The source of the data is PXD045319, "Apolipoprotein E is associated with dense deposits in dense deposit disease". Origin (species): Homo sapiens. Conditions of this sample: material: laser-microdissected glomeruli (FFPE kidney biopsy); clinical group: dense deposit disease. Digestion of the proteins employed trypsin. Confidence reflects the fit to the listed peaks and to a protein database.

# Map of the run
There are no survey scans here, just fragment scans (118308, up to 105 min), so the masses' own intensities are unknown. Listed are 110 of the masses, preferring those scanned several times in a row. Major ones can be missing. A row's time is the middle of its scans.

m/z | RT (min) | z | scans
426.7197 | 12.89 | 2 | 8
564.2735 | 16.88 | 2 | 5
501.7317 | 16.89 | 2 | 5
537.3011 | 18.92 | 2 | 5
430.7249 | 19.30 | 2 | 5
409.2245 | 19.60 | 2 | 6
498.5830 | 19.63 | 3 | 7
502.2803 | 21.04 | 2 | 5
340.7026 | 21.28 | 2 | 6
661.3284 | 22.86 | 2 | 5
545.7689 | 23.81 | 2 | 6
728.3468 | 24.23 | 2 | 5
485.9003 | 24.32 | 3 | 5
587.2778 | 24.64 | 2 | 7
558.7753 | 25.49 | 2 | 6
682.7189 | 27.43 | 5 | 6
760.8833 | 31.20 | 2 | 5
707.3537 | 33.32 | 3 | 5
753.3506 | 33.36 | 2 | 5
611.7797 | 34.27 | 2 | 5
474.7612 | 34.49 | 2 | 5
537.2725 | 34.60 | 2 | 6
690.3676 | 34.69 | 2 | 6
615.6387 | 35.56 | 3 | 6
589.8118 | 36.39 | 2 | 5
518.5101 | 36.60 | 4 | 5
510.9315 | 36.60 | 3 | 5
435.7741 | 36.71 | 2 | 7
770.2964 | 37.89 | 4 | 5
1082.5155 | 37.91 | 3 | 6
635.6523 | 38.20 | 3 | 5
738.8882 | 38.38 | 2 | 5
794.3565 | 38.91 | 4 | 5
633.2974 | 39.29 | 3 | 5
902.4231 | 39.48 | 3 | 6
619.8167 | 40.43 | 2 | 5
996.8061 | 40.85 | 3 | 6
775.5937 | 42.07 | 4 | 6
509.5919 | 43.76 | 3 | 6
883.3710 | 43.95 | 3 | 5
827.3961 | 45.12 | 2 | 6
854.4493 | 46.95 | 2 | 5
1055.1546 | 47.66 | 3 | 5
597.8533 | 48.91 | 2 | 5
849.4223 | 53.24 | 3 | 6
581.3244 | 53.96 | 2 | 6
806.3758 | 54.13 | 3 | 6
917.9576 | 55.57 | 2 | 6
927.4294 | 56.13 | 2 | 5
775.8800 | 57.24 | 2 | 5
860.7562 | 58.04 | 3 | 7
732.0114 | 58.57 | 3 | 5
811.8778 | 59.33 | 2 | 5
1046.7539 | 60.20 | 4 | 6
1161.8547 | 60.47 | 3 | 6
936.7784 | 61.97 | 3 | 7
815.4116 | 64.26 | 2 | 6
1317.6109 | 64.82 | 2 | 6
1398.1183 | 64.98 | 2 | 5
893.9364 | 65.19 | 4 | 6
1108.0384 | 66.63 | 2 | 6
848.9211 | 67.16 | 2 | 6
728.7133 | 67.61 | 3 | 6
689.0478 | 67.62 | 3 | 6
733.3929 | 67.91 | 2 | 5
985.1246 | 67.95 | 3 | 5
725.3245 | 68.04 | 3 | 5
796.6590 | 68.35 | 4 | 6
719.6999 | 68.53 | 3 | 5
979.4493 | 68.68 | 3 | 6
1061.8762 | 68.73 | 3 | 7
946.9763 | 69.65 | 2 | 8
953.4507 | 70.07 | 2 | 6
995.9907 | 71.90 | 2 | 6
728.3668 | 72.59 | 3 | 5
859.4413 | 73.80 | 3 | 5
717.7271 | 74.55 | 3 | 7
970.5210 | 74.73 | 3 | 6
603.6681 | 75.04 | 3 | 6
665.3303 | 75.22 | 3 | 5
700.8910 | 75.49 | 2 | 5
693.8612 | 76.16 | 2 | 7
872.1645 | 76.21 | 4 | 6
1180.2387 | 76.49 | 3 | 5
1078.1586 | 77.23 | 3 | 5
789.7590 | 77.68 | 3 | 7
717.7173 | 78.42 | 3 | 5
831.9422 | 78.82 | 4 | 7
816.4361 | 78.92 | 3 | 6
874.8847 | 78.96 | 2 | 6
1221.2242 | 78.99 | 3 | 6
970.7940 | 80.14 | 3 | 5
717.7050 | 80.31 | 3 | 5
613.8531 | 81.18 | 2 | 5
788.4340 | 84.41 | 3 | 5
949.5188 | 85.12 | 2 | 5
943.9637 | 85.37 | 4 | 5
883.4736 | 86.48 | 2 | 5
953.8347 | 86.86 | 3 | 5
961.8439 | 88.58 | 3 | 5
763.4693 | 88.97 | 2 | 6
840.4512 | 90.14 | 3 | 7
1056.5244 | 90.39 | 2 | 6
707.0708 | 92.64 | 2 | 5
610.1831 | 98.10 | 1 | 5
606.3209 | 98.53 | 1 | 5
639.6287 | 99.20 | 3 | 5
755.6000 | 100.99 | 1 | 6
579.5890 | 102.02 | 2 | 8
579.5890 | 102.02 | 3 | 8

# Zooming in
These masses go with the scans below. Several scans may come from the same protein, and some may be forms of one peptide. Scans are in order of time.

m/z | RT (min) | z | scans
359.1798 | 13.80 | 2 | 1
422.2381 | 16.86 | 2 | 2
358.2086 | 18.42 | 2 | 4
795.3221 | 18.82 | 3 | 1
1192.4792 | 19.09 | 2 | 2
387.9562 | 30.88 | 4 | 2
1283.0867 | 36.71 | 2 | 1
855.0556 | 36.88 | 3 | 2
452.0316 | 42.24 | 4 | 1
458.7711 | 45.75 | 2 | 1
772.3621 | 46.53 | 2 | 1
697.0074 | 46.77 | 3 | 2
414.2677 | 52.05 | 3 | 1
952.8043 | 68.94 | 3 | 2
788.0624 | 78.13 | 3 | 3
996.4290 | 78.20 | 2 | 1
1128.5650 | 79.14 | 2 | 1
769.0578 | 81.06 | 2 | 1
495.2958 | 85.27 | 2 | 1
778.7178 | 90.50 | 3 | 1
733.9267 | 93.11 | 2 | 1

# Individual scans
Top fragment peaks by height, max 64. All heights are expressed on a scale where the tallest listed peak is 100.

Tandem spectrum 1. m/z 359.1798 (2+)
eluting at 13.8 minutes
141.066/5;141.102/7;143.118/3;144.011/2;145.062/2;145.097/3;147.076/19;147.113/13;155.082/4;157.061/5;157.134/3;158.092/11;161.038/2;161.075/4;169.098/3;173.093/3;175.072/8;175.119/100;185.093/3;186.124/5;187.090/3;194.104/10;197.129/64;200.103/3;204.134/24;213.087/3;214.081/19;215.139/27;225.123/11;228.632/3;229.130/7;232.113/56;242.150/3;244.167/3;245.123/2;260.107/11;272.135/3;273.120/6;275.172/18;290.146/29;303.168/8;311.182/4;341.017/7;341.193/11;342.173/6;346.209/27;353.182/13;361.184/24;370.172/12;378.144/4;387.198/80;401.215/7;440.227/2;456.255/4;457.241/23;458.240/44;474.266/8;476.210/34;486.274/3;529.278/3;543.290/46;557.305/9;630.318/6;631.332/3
Marked peaks:
mz,ion
147.076,a_2
157.061,b_2-H2O
158.092,y_1-NH3
175.072,b_2
175.119,y_1
214.081,b_3-H2O
272.135,y_2-H2O
273.120,y_2-NH3
290.146,y_2
370.172,y_3-NH3
387.198,y_3
486.274,y_4
543.290,y_5
630.318,y_6
Proposed peptide: SSGVPDR, 0.99
Protein: Immunoglobulin lambda variable 8-61 (IGLV8-61, A0A075B6I0)

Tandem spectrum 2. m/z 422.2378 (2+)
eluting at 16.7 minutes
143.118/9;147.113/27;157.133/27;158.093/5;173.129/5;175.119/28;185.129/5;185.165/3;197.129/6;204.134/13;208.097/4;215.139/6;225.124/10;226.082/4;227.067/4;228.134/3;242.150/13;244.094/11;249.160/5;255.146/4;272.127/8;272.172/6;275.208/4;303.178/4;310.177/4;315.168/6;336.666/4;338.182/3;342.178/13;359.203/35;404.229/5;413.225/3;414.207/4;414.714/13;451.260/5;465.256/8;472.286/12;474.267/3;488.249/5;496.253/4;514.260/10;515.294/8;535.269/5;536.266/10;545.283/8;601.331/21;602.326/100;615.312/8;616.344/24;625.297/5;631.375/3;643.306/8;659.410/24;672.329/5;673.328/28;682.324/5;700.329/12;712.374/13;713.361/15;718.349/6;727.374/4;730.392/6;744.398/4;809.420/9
Marked peaks:
mz,ion
158.093,y_1-NH3
175.119,y_1
225.124,b_2-NH3
242.150,b_2
303.178,y_2
414.207,y_3-H2O
602.326,y_5
712.374,y_6-H2O
713.361,y_6-NH3
730.392,y_6
Proposed peptide: IQGLEQR, 0.60

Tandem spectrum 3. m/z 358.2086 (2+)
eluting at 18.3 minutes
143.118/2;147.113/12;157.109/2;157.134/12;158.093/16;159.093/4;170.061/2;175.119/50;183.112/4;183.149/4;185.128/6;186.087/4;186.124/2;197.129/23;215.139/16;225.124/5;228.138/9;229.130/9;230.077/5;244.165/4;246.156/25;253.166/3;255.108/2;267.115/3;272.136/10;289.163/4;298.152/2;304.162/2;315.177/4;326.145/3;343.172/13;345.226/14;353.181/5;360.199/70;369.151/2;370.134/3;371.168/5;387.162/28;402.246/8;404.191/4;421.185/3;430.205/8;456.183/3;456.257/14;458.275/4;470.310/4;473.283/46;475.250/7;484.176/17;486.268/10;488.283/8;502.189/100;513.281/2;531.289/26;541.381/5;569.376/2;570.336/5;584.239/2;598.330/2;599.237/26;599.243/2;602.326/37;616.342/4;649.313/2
Marked peaks:
mz,ion
157.109,y_1-H2O
157.134,a_2
158.093,y_1-NH3
175.119,y_1
185.128,b_2
229.130,y_2-NH3
246.156,y_2
345.226,y_3
353.181,b_4-H2O
456.257,y_4-H2O
513.281,y_5-H2O
531.289,y_5
602.326,y_6
Proposed peptide: LAGEVAR, 0.95
Protein: Membrane protein MLC1 (MLC1, Q15049)

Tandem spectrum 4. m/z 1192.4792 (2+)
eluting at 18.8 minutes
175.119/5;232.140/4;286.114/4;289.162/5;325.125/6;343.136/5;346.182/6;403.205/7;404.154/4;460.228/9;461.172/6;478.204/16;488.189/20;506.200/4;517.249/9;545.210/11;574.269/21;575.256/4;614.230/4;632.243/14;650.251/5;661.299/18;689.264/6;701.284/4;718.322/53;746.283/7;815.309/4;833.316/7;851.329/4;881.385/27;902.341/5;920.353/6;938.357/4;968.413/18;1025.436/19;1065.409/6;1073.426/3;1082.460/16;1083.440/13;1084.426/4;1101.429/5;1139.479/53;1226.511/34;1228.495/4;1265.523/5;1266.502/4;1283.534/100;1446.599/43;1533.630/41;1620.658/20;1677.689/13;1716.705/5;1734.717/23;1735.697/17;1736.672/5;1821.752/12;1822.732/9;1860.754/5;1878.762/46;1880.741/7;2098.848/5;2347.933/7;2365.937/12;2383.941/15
Marked peaks:
mz,ion
175.119,y_1
232.140,y_2
286.114,b_5
289.162,y_3
325.125,b_6-H2O
343.136,b_6
346.182,y_4
403.205,y_5
460.228,y_6
478.204,a_7
488.189,b_7-H2O
506.200,b_7
517.249,y_7
545.210,b_8-H2O
574.269,y_8
632.243,b_9-H2O
650.251,b_9
661.299,y_9
689.264,b_10-H2O
718.322,y_10
746.283,b_11-H2O
833.316,b_12-H2O
851.329,b_12
881.385,y_11
920.353,b_13-H2O
938.357,b_13
968.413,y_12
1025.436,y_13
1073.426,a_14
1082.460,y_14
1101.429,b_14
1139.479,y_15
1226.511,y_16
1265.523,y_17-H2O
1266.502,y_17-NH3
1283.534,y_17
1446.599,y_18
1533.630,y_19
1620.658,y_20
1677.689,y_21
1716.705,y_22-H2O
1734.717,y_22
1821.752,y_23
1860.754,y_24-H2O
1878.762,y_24
2098.848,y_26
2383.941,precursor
Proposed peptide: GGGGGGYGSGGSSYGSGGGSYGSGGGGGGGR, 0.99
Protein: Keratin, type II cytoskeletal 1 (KRT1, P04264) (or a close relative), a common contaminant

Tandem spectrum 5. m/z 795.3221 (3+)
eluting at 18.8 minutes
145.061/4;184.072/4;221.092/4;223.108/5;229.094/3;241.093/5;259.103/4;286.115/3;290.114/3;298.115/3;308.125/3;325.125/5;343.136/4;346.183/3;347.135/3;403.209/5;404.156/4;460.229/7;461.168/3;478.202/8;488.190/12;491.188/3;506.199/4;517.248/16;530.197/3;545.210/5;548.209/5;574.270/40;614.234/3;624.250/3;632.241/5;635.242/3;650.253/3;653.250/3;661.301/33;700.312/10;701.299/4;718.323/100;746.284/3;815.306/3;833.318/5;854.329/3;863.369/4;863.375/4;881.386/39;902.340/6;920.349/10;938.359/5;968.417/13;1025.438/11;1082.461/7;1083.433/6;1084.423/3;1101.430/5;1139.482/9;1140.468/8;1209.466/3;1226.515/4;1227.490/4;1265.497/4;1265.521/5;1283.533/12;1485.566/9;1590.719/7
The same neutral mass as scan 4, in a different charge state and at about the same time. Shared peaks include that scan's y_10, y_11, y_12, y_13, y_14, y_15, y_16 and y_17.
Marked peaks:
mz,ion
145.061,int(GS)
221.092,int(GY)
229.094,b_4
259.103,int(GSGG)
286.115,b_5
290.114,int(YGS-H2O)
308.125,int(YGS)
325.125,b_6-H2O
343.136,b_6
346.183,y_4
403.209,y_5
460.229,y_6
478.202,a_7
488.190,b_7-H2O
506.199,b_7
517.248,y_7
545.210,b_8-H2O
574.270,y_8
632.241,b_9-H2O
650.253,b_9
661.301,y_9
700.312,y_10-H2O
701.299,y_10-NH3
718.323,y_10
746.284,b_11-H2O
833.318,b_12-H2O
863.375,y_11-H2O
881.386,y_11
920.349,b_13-H2O
938.359,b_13
968.417,y_12
1025.438,y_13
1082.461,y_14
1101.430,b_14
1139.482,y_15
1226.515,y_16
1265.521,y_17-H2O
1283.533,y_17
1485.566,b_20-H2O
Proposed peptide: GGGGGGYGSGGSSYGSGGGSYGSGGGGGGGR, 0.99
Protein: Keratin, type II cytoskeletal 1 (KRT1, P04264) (or a close relative), a common contaminant

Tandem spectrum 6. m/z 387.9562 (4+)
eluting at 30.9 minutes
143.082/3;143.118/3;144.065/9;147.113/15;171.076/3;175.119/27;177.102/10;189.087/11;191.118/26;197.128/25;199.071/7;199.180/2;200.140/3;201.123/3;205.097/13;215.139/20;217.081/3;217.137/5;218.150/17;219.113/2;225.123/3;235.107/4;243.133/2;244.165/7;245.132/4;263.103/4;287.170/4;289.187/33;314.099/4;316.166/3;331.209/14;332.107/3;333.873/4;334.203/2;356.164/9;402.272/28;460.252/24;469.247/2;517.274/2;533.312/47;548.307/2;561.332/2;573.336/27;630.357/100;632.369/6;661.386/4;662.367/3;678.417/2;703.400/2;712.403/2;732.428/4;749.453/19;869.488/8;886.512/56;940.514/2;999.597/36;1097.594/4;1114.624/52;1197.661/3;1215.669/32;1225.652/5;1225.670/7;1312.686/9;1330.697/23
Marked peaks:
mz,ion
175.119,y_1
191.118,a_2
219.113,b_2
314.099,int(DTD-H2O)
332.107,int(DTD)
333.873,y_8^3
548.307,y_4-NH3
661.386,y_5-NH3
678.417,y_5
732.428,y_6-NH3
749.453,y_6
869.488,y_7-NH3
886.512,y_7
999.597,y_8
1097.594,y_9-NH3
1114.624,y_9
1197.661,y_10-H2O
1215.669,y_10
1312.686,y_11-H2O
1330.697,y_11
Proposed peptide: AFDTDIHALRPHR, 0.99
Protein: Histidine ammonia-lyase (HAL, P42357)

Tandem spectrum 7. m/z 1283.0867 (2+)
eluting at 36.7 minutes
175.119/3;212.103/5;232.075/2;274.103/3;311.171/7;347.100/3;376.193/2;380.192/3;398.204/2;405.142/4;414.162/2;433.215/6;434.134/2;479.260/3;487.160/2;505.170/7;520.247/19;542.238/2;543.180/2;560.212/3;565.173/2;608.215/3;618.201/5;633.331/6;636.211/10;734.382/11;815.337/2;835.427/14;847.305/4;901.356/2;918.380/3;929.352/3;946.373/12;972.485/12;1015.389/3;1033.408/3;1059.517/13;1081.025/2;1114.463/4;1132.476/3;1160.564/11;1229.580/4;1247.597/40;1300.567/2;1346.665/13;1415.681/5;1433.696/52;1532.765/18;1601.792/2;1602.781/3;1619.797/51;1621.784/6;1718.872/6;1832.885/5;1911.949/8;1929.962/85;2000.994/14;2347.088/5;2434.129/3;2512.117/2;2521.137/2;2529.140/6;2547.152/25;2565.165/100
Marked peaks:
mz,ion
175.119,y_1
212.103,int(PN)
232.075,int(C(+57.02)A)
274.103,int(SGE)
311.171,int(PNV)
347.100,int(GEC(+57.02))
376.193,y_4
398.204,int(PNVS)
405.142,b_4
433.215,y_5
434.134,int(SGEC(+57.02))
520.247,y_6
565.173,b_5
608.215,a_6
618.201,b_6-H2O
633.331,y_7
636.211,b_6
734.382,y_8
835.427,y_9
847.305,b_8
918.380,a_9
929.352,b_9-NH3
946.373,b_9
972.485,y_10
1015.389,b_10-H2O
1033.408,b_10
1059.517,y_11
1081.025,y_22^2
1114.463,b_11-H2O
1132.476,b_11
1160.564,y_12
1229.580,y_13-H2O
1247.597,y_13
1300.567,b_13-H2O
1346.665,y_14
1415.681,y_15-H2O
1433.696,y_15
1532.765,y_16
1601.792,y_17-H2O
1602.781,y_17-NH3
1619.797,y_17
1718.872,y_18
1911.949,y_20-H2O
1929.962,y_20
2000.994,y_21
2347.088,y_24
2434.129,y_25
2565.165,precursor
Proposed peptide: MSGEC(+57.02)APNVSVSVSTSHTTISGGGSR, 0.99
Protein: Keratin, type II cytoskeletal 1 (KRT1, P04264) (or a close relative), a common contaminant

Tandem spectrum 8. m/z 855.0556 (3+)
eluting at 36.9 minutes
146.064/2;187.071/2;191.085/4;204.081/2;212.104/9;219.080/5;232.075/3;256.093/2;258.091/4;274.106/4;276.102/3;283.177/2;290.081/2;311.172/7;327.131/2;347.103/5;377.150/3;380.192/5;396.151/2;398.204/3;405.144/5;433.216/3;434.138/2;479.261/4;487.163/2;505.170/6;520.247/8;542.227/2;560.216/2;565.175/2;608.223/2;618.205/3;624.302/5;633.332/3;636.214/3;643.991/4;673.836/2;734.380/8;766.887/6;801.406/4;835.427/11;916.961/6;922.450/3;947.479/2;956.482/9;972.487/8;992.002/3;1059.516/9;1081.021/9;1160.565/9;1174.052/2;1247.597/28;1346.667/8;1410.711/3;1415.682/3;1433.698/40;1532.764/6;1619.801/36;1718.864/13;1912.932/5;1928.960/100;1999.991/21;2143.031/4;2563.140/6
Marked peaks: none
Proposed peptide: unknown

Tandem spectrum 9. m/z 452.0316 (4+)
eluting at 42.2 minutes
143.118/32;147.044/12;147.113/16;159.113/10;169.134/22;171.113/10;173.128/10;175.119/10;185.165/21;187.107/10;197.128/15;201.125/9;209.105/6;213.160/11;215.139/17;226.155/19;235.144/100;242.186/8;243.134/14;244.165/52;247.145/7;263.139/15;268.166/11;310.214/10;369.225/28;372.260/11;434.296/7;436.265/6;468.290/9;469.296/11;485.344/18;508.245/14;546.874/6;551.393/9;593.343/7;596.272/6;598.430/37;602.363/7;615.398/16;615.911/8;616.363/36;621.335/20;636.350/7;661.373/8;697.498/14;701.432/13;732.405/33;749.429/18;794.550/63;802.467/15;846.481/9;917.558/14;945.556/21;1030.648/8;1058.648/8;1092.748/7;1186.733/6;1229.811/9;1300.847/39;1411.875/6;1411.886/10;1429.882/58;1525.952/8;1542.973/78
Marked peaks:
mz,ion
143.118,int(GL-CO)
147.113,y_1
169.134,int(PV-CO)
171.113,int(GL)
185.165,int(VL-CO)
197.128,int(PV)
209.105,int(AH)
213.160,int(VL)
215.139,int(LE-CO)
226.155,y_2-H2O
235.144,a_2
242.186,int(LK)
243.134,int(LE)
244.165,y_2
263.139,b_2
310.214,int(PVI)
372.260,y_3
436.265,int(HGLK)
485.344,y_4
546.874,y_10^2
551.393,int(PVILK)
598.430,y_5
697.498,y_6
794.550,y_7
1092.748,y_10
1229.811,y_11
1300.847,y_12
1411.875,y_13-H2O
1429.882,y_13
1525.952,y_14-NH3
1542.973,y_14
Proposed peptide: YVLEAHGLKPVILKPK, 0.99
Protein: Histidine ammonia-lyase (HAL, P42357)

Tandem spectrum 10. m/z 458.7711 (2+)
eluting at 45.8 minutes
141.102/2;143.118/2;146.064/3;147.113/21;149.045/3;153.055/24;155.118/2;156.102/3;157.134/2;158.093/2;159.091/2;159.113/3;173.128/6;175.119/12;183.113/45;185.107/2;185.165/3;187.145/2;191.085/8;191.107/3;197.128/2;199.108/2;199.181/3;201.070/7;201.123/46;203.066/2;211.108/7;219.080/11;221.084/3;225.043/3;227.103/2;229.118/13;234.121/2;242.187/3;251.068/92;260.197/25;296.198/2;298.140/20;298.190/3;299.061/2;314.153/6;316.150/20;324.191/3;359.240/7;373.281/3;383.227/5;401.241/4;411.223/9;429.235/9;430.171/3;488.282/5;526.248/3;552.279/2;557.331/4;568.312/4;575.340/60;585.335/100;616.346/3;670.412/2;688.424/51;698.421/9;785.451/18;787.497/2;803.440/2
Marked peaks:
mz,ion
147.113,y_1
201.123,a_2
211.108,b_2-H2O
229.118,b_2
242.187,y_2-H2O
260.197,y_2
298.140,int(IDS-H2O)
316.150,int(IDS)
324.191,b_3-H2O
373.281,y_3
429.235,int(IDSI)
526.248,b_5-H2O
557.331,y_5-H2O
575.340,y_5
670.412,y_6-H2O
688.424,y_6
787.497,y_7
Proposed peptide: EVIDSIIK, 0.98
Protein: Histidine ammonia-lyase (HAL, P42357)
Apparently also in the isolation window: MSIPEALR/2 at m/z 458.75, with y_1 175.119, b_2 219.080, y_3 359.240, y_4 488.282, y_5 585.335, y_6 698.421, y_7 785.451

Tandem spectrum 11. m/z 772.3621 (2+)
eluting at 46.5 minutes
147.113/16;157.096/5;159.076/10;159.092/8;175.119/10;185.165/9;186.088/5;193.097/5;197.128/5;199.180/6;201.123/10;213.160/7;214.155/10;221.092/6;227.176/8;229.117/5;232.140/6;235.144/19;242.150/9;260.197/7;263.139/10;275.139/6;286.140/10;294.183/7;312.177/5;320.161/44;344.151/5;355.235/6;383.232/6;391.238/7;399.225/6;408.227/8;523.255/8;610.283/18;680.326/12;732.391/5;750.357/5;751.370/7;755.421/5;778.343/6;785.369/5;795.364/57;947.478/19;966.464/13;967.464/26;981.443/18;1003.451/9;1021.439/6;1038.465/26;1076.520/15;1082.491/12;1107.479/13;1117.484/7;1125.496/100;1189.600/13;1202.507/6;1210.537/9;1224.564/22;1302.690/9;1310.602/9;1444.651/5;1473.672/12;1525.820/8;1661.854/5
Marked peaks:
mz,ion
147.113,y_1
157.096,b_2
159.092,W immonium
186.088,int(GQ)
193.097,int(GY-CO)
221.092,int(GY)
235.144,int(YV-CO)
263.139,int(YV)
294.183,y_2
320.161,b_3
408.227,y_3
523.255,y_4
610.283,y_5
778.343,y_7-NH3
795.364,y_7
981.443,y_8
1021.439,y_9-NH3
1038.465,y_9
1107.479,y_10-H2O
1125.496,y_10
1224.564,y_11
1444.651,y_13
Proposed peptide: VGYVSGWGQSDNFK, 0.99
Protein: Haptoglobin-related protein (HPR, P00739)
Apparently also in the isolation window: QLLLESQSQLDAAK/2 at m/z 772.42, with b_2 242.150, b_3 355.235, y_7 732.391, y_9 947.478, y_10 1076.520, y_11 1189.600, y_12 1302.690

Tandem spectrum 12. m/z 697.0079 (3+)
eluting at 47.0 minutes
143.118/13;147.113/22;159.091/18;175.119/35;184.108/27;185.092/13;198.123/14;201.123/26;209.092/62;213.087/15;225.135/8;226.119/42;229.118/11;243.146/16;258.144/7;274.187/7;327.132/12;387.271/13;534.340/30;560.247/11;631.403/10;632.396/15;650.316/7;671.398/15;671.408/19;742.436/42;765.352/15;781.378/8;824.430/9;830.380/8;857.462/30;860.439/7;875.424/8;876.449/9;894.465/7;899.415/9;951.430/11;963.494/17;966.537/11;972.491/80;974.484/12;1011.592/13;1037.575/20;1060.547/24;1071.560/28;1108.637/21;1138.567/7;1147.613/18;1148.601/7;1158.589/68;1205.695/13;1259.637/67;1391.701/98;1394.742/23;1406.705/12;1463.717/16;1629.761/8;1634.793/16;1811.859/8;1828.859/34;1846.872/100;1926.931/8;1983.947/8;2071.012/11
Marked peaks:
mz,ion
175.119,y_1
185.092,int(PD-CO)
213.087,int(PD)
225.135,b_2-H2O
226.119,b_2-NH3
243.146,b_2
274.187,y_2
327.132,int(PDN)
387.271,y_3
534.340,y_4
671.398,y_5
742.436,y_6
830.380,b_8
857.462,y_7
899.415,b_17-H2O^2
972.491,y_8
1071.560,y_9
1158.589,y_10
1259.637,y_11
1406.705,y_12
1463.717,y_13
1634.793,y_15
1828.859,y_17-H2O
1846.872,y_17
Proposed peptide: NKPDNGGFTSVDDAHFLVR, 0.99
Protein: Histidine ammonia-lyase (HAL, P42357)

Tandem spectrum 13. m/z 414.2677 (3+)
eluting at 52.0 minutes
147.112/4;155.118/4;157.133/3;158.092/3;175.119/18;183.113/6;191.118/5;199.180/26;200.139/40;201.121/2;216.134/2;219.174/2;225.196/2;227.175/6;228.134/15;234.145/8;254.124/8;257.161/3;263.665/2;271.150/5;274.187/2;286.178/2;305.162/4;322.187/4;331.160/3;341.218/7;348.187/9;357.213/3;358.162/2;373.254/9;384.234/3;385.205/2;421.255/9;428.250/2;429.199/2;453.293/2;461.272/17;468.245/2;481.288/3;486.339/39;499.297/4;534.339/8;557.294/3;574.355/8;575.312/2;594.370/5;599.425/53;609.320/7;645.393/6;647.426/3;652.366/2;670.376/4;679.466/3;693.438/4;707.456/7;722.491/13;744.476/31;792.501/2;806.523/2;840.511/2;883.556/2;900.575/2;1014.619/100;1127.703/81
Marked peaks:
mz,ion
158.092,y_1-NH3
175.119,y_1
199.180,a_2
200.139,int(IN-CO)
227.175,b_2
228.134,int(IN)
271.150,int(NR)
305.162,y_2-NH3
322.187,y_2
341.218,b_3
384.234,int(INR)
421.255,y_3
481.288,int(INRP)
499.297,y_8-NH3^2
534.339,y_4
594.370,b_5
647.426,y_5
707.456,b_6
744.476,y_6
883.556,y_7-NH3
900.575,y_7
1014.619,y_8
1127.703,y_9
Proposed peptide: LINRPIIVFR, 0.99
Protein: Fascin (FSCN1, Q16658)
Apparently also in the isolation window: LKDLEALLNSK/3 at m/z 415.25, with y_1 147.112, y_2 234.145, y_3 348.187, b_3 357.213, y_4 461.272, y_5 574.355, y_6 645.393, b_6 670.376

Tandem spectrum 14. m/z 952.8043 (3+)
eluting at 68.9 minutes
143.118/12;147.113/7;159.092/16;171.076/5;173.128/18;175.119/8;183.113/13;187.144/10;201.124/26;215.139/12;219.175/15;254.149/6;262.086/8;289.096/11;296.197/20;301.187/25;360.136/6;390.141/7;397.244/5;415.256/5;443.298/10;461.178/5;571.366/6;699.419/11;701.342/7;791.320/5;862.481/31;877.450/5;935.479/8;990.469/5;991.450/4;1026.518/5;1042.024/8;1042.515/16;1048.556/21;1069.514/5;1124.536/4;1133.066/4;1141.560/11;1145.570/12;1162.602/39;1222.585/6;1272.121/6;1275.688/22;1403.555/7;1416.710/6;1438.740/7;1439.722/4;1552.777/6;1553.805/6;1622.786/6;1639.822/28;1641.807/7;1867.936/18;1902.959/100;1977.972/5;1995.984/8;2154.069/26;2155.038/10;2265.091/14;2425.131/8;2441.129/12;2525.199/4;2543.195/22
Marked peaks:
mz,ion
147.113,y_1
159.092,W immonium
173.128,a_2
183.113,b_2-H2O
187.144,int(TI-CO)
201.124,b_2
215.139,int(TI)
262.086,int(TC(+57.02))
289.096,int(C(+57.02)Q)
296.197,b_3-H2O
301.187,y_3
360.136,int(C(+57.02)QA)
397.244,b_4-H2O
415.256,b_4
443.298,y_4
571.366,y_5
699.419,y_6
862.481,y_7
1042.024,y_17^2
1048.556,y_8
1133.066,y_19-NH3^2
1141.560,y_19^2
1145.570,y_9-NH3
1162.602,y_9
1272.121,y_21^2
1275.688,y_10
1438.740,y_11
1552.777,y_12
1622.786,y_13-NH3
1639.822,y_13
1867.936,y_15
1977.972,y_16-H2O
1995.984,y_16
2154.069,y_18
2265.091,y_19-NH3
2425.131,y_20-NH3
2525.199,y_21-H2O
2543.195,y_21
Proposed peptide: VTITC(+57.02)QASQDISNYLNWYQQK(+14.02)PGK, 0.90
Protein: Immunoglobulin kappa variable 1-33 (IGKV1-33, P01594)

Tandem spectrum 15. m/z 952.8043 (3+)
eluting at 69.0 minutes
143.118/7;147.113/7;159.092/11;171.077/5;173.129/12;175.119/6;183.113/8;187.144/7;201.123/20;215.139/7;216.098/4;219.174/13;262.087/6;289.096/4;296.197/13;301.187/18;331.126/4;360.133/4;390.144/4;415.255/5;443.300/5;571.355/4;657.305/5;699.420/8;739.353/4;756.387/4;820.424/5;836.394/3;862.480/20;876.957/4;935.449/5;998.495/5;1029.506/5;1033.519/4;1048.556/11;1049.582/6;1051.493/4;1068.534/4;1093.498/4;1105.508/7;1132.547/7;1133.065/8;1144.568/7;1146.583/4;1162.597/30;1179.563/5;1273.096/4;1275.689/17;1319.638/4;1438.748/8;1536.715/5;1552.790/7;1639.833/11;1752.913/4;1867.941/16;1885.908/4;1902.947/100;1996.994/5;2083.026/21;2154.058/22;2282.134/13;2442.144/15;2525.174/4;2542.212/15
The same precursor as scan 14 and at about the same time. The peaks in common include that scan's y_8, y_9, y_10, y_11, y_12, y_13, y_15 and y_18.
Marked peaks:
mz,ion
147.113,y_1
159.092,W immonium
173.129,a_2
183.113,b_2-H2O
187.144,int(TI-CO)
201.123,b_2
215.139,int(TI)
216.098,int(SQ)
262.087,int(TC(+57.02))
289.096,int(C(+57.02)Q)
296.197,b_3-H2O
301.187,y_3
331.126,int(SQD)
360.133,int(C(+57.02)QA)
390.144,int(TC(+57.02)Q)
415.255,b_4
443.300,y_4
571.355,y_5
699.420,y_6
820.424,y_13^2
862.480,y_7
876.957,y_14^2
998.495,y_16^2
1033.519,y_17-NH3^2
1048.556,y_8
1068.534,y_18-H2O^2
1132.547,y_19-H2O^2
1133.065,y_19-NH3^2
1162.597,y_9
1275.689,y_10
1319.638,y_22-H2O^2
1438.748,y_11
1552.790,y_12
1639.833,y_13
1752.913,y_14
1867.941,y_15
2083.026,y_17
2154.058,y_18
2282.134,y_19
2442.144,y_20
2525.174,y_21-H2O
Proposed peptide: VTITC(+57.02)QASQDISNYLNWYQQK(+14.02)PGK, 0.90
Protein: Immunoglobulin kappa variable 1-33 (IGKV1-33, P01594)

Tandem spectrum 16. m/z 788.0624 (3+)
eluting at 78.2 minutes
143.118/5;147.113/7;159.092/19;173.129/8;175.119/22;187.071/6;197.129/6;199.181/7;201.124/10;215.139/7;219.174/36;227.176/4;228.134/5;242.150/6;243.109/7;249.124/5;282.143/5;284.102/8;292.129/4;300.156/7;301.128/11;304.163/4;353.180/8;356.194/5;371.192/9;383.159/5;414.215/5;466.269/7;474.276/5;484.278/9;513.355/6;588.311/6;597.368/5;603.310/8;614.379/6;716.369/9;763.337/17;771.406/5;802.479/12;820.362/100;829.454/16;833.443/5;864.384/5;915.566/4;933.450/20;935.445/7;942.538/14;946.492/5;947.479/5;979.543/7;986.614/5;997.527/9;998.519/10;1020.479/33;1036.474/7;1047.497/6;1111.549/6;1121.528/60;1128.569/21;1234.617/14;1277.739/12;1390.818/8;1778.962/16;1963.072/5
Marked peaks:
mz,ion
173.129,int(SL-CO)
175.119,y_1
187.071,b_2
197.129,int(IT-H2O)
199.181,int(LI-CO)
201.124,int(SL)
215.139,int(IT)
227.176,int(LI)
228.134,int(IN)
242.150,int(GLA)
282.143,b_3-H2O
300.156,b_3
304.163,y_2
353.180,b_4-H2O
371.192,b_4
466.269,b_5-H2O
474.276,y_4
484.278,b_5
597.368,b_6
603.310,y_5
763.337,y_6
820.362,y_7
933.450,y_8
997.527,b_10
1020.479,y_9
1111.549,b_11-NH3
1121.528,y_10
1128.569,b_11
1234.617,y_11
Proposed peptide: EGLALINGTQMITSLGC(+57.02)EAVER, 0.99
Protein: Histidine ammonia-lyase (HAL, P42357)

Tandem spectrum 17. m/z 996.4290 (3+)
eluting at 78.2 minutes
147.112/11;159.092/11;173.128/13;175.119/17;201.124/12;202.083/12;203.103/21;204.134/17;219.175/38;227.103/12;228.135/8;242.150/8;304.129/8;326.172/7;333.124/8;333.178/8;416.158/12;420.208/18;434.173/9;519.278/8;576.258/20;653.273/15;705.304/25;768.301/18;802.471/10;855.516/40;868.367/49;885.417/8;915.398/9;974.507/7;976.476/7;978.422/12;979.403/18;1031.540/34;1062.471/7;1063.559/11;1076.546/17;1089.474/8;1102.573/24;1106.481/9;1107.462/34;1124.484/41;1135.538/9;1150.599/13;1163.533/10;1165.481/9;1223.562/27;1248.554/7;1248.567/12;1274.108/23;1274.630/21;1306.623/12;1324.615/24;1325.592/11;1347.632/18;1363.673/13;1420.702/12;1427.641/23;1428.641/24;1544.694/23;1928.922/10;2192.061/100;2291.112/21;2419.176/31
Marked peaks:
mz,ion
147.112,y_1
202.083,b_2
204.134,y_2
326.172,int(PVE)
333.124,b_3
333.178,y_3
416.158,b_4-H2O
434.173,b_4
576.258,y_5
705.304,y_6
868.367,y_7
978.422,y_8-H2O
979.403,y_8-NH3
1106.481,y_9-H2O
1107.462,y_9-NH3
1124.484,y_9
1165.481,b_11
1223.562,y_10
1324.615,y_11
1544.694,y_13
Proposed peptide: NSMTFSGPVEDMFGYTVQQYENEEGK, 0.99
Protein: Integrin alpha-1 (ITGA1, P56199)

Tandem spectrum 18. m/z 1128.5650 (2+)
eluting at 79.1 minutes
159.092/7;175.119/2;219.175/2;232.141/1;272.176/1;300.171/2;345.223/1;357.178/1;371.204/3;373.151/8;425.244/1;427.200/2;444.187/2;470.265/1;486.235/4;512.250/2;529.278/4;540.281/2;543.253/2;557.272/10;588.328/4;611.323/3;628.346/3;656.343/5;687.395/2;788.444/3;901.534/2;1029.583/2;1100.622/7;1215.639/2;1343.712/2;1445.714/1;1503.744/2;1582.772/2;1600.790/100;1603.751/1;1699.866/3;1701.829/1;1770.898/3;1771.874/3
Marked peaks:
mz,ion
159.092,W immonium
175.119,y_1
232.141,y_2
272.176,int(WL-CO)
300.171,int(WL)
345.223,y_3
373.151,b_3
486.235,b_4
529.278,a_5
557.272,b_5
588.328,y_5
628.346,a_6
656.343,b_6
687.395,y_6
788.444,y_7
901.534,y_8
1029.583,y_9
1100.622,y_10
1215.639,y_11
1343.712,y_12
1503.744,y_13
1582.772,y_14-H2O
1600.790,y_14
1699.866,y_15
1770.898,y_16
Proposed peptide: GEWLAVPC(+57.02)QDAQLTVGWLGR, 0.99
Protein: Histidine ammonia-lyase (HAL, P42357)

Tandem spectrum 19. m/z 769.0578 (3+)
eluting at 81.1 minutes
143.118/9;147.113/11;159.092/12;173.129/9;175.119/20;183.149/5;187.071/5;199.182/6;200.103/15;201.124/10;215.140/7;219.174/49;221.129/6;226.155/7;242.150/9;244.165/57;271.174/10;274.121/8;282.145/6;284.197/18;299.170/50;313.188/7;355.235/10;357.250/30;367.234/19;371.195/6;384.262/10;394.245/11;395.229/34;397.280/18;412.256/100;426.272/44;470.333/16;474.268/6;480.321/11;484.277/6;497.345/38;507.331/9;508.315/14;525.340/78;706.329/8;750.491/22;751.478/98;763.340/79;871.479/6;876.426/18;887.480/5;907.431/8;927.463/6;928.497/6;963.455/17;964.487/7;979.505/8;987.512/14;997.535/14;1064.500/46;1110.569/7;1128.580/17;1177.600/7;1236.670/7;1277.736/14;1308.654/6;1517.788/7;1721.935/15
Against scan 16, this peptide measures about 57.01 Da lighter. Shared peaks include that scan's b_2, b_4, b_5, b_10, b_11, y_1 and y_4. Moved by the same mass: that scan's y_6 to 706.329, y_7 to 763.340, y_8 to 876.426, y_9 to 963.455, y_10 to 1064.500.
Marked peaks:
mz,ion
175.119,y_1
187.071,b_2
242.150,int(GLA)
274.121,int(LGC)
282.145,b_3-H2O
355.235,int(GLAL)
371.195,b_4
412.256,int(ALIN)
474.268,y_4
484.277,b_5
706.329,y_6
763.340,y_7
876.426,y_8
963.455,y_9
979.505,b_10-H2O
997.535,b_10
1064.500,y_10
1110.569,b_11-H2O
1128.580,b_11
1177.600,y_11
1308.654,y_12
Proposed peptide: EGLALINGTQMITSLGCEAVER, 0.99
Protein: Histidine ammonia-lyase (HAL, P42357)

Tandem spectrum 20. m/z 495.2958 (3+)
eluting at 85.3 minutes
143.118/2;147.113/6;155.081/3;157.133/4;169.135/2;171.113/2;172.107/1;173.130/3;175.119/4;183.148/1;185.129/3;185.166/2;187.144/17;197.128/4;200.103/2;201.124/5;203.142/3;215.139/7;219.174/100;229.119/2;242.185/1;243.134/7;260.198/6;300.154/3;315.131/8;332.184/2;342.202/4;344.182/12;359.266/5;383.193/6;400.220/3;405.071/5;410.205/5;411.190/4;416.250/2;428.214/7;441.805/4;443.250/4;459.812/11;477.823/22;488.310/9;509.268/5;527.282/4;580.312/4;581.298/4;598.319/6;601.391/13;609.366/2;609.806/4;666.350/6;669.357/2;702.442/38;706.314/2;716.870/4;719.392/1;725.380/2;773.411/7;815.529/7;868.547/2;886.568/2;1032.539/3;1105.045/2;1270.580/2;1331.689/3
Marked peaks:
mz,ion
147.113,y_1
172.107,a_2
200.103,b_2
242.185,y_2-H2O
260.198,y_2
300.154,int(ADI)
315.131,b_3
342.202,int(LEV)
344.182,int(TLE)
359.266,y_3
400.220,a_4
410.205,b_4-H2O
411.190,b_4-NH3
428.214,b_4
443.250,int(TLEV)
488.310,y_4
509.268,b_5-H2O
527.282,b_5
580.312,b_6-H2O
581.298,b_6-NH3
598.319,b_6
601.391,y_5
669.357,b_7
702.442,y_6
815.529,y_7
868.547,y_8-H2O
886.568,y_8
Proposed peptide: QADIVAALTLEVLK, 0.99
Protein: Histidine ammonia-lyase (HAL, P42357)

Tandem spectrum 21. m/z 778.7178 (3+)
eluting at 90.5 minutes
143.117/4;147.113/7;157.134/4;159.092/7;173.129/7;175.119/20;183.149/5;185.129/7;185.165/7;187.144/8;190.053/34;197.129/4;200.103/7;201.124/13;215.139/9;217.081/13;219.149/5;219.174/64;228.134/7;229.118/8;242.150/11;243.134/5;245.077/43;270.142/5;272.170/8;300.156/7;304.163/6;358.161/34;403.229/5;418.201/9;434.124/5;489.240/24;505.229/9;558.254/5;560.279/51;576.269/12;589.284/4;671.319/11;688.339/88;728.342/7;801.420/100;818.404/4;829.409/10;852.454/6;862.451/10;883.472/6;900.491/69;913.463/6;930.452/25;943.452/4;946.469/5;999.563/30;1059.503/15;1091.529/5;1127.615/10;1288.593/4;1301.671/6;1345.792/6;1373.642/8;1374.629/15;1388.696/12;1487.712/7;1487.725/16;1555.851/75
Marked peaks:
mz,ion
157.134,int(AL-CO)
175.119,y_1
185.129,int(AL)
200.103,int(AQ)
215.139,int(EL-CO)
217.081,a_2
228.134,int(QV)
242.150,int(LQ)
243.134,int(EL)
245.077,b_2
304.163,y_2
358.161,b_3
418.201,y_3
489.240,y_4
505.229,b_4
558.254,b_5-H2O
560.279,y_5
576.269,b_5
671.319,y_6-NH3
688.339,y_6
801.420,y_7
818.404,b_7
883.472,y_8-NH3
900.491,y_8
946.469,b_8
999.563,y_9
1127.615,y_10
1301.671,y_12
1388.696,y_13
Proposed peptide: DELFALEQSCAQVVLQAANER, 0.99
Protein: Fascin (FSCN1, Q16658)

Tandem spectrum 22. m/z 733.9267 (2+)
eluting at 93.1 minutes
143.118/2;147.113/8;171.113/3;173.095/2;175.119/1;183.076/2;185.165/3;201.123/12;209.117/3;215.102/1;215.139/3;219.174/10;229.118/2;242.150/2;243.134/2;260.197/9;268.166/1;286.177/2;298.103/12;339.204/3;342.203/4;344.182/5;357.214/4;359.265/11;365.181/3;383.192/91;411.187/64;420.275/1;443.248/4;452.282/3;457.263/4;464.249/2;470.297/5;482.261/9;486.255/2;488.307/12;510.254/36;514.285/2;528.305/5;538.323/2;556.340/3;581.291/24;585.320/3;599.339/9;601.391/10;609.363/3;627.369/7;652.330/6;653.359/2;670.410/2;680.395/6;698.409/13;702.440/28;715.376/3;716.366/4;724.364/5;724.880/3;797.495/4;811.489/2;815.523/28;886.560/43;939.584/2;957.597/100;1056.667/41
Against scan 20, the neutral mass is about 17.03 Da lighter. The peaks in common include scan 20's y_1, y_2, y_3, y_4, y_5, y_6, y_7 and y_8. Moved by the same mass: scan 20's b_2 to 183.076, b_3 to 298.103, b_4 to 411.187, b_5 to 510.254, b_6 to 581.291.
Marked peaks:
mz,ion
143.118,int(VA-CO)
147.113,y_1
171.113,int(VA)
183.076,b_2
201.123,int(DI-CO)
215.139,int(LT)
229.118,int(DI)
242.150,int(VAA)
243.134,int(LE)
260.197,y_2
268.166,int(ALT-H2O)
286.177,int(ALT)
298.103,b_3
342.203,int(LEV)
344.182,int(TLE)
357.214,int(AALT)
359.265,y_3
383.192,a_4
411.187,b_4
443.248,int(TLEV)
457.263,int(LTLE)
470.297,y_4-H2O
482.261,a_5
488.307,y_4
510.254,b_5
581.291,b_6
601.391,y_5
652.330,b_7
702.440,y_6
815.523,y_7
886.560,y_8
939.584,y_9-H2O
957.597,y_9
1056.667,y_10
Proposed peptide: (-17.03)-QADIVAALTLEVLK, 0.99
Protein: Histidine ammonia-lyase (HAL, P42357)

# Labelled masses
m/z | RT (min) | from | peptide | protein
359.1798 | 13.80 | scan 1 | SSGVPDR | IGLV8-61
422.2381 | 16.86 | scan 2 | IQGLEQR (uncertain) | -
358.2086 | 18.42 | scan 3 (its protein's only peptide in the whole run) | LAGEVAR | MLC1 (rests on one peptide)
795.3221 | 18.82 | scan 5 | GGGGGGYGSGGSSYGSGGGSYGSGGGGGGGR | KRT1 (or a close relative), a contaminant
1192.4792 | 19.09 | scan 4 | GGGGGGYGSGGSSYGSGGGSYGSGGGGGGGR | KRT1 (or a close relative), a contaminant
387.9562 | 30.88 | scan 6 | AFDTDIHALRPHR | HAL
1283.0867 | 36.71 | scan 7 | MSGEC(+57.02)APNVSVSVSTSHTTISGGGSR | KRT1 (or a close relative), a contaminant
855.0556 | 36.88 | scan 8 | unlabelled | -
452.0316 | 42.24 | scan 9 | YVLEAHGLKPVILKPK | HAL
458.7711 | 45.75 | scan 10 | EVIDSIIK | HAL
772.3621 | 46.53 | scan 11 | VGYVSGWGQSDNFK | HPR
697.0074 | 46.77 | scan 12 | NKPDNGGFTSVDDAHFLVR | HAL
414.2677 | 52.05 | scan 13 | LINRPIIVFR | FSCN1
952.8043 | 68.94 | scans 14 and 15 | VTITC(+57.02)QASQDISNYLNWYQQK(+14.02)PGK | IGKV1-33
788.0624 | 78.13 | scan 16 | EGLALINGTQMITSLGC(+57.02)EAVER | HAL
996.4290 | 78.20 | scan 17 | NSMTFSGPVEDMFGYTVQQYENEEGK | ITGA1
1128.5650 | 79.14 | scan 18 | GEWLAVPC(+57.02)QDAQLTVGWLGR | HAL
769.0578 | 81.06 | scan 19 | EGLALINGTQMITSLGCEAVER | HAL
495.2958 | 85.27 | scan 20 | QADIVAALTLEVLK | HAL
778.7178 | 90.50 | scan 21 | DELFALEQSCAQVVLQAANER | FSCN1
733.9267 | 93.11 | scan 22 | (-17.03)-QADIVAALTLEVLK | HAL

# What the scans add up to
- Scans 4, 5 and 7: 2 peptides of Keratin, type II cytoskeletal 1 (KRT1, P04264), a common contaminant. These scans cover residues 493-549 of its 644 residues.
- Scans 6, 9, 10, 12, 16, 18, 19, 20 and 22: 7 peptides of Histidine ammonia-lyase (HAL, P42357). These scans cover residues 10-29, 38-56, 151-158, 285-322, 329-342 and 347-359 of its 657 residues.
- Scans 13 and 21: 2 peptides of Fascin (FSCN1, Q16658). These scans cover residues 251-271 and 380-389 of its 493 residues.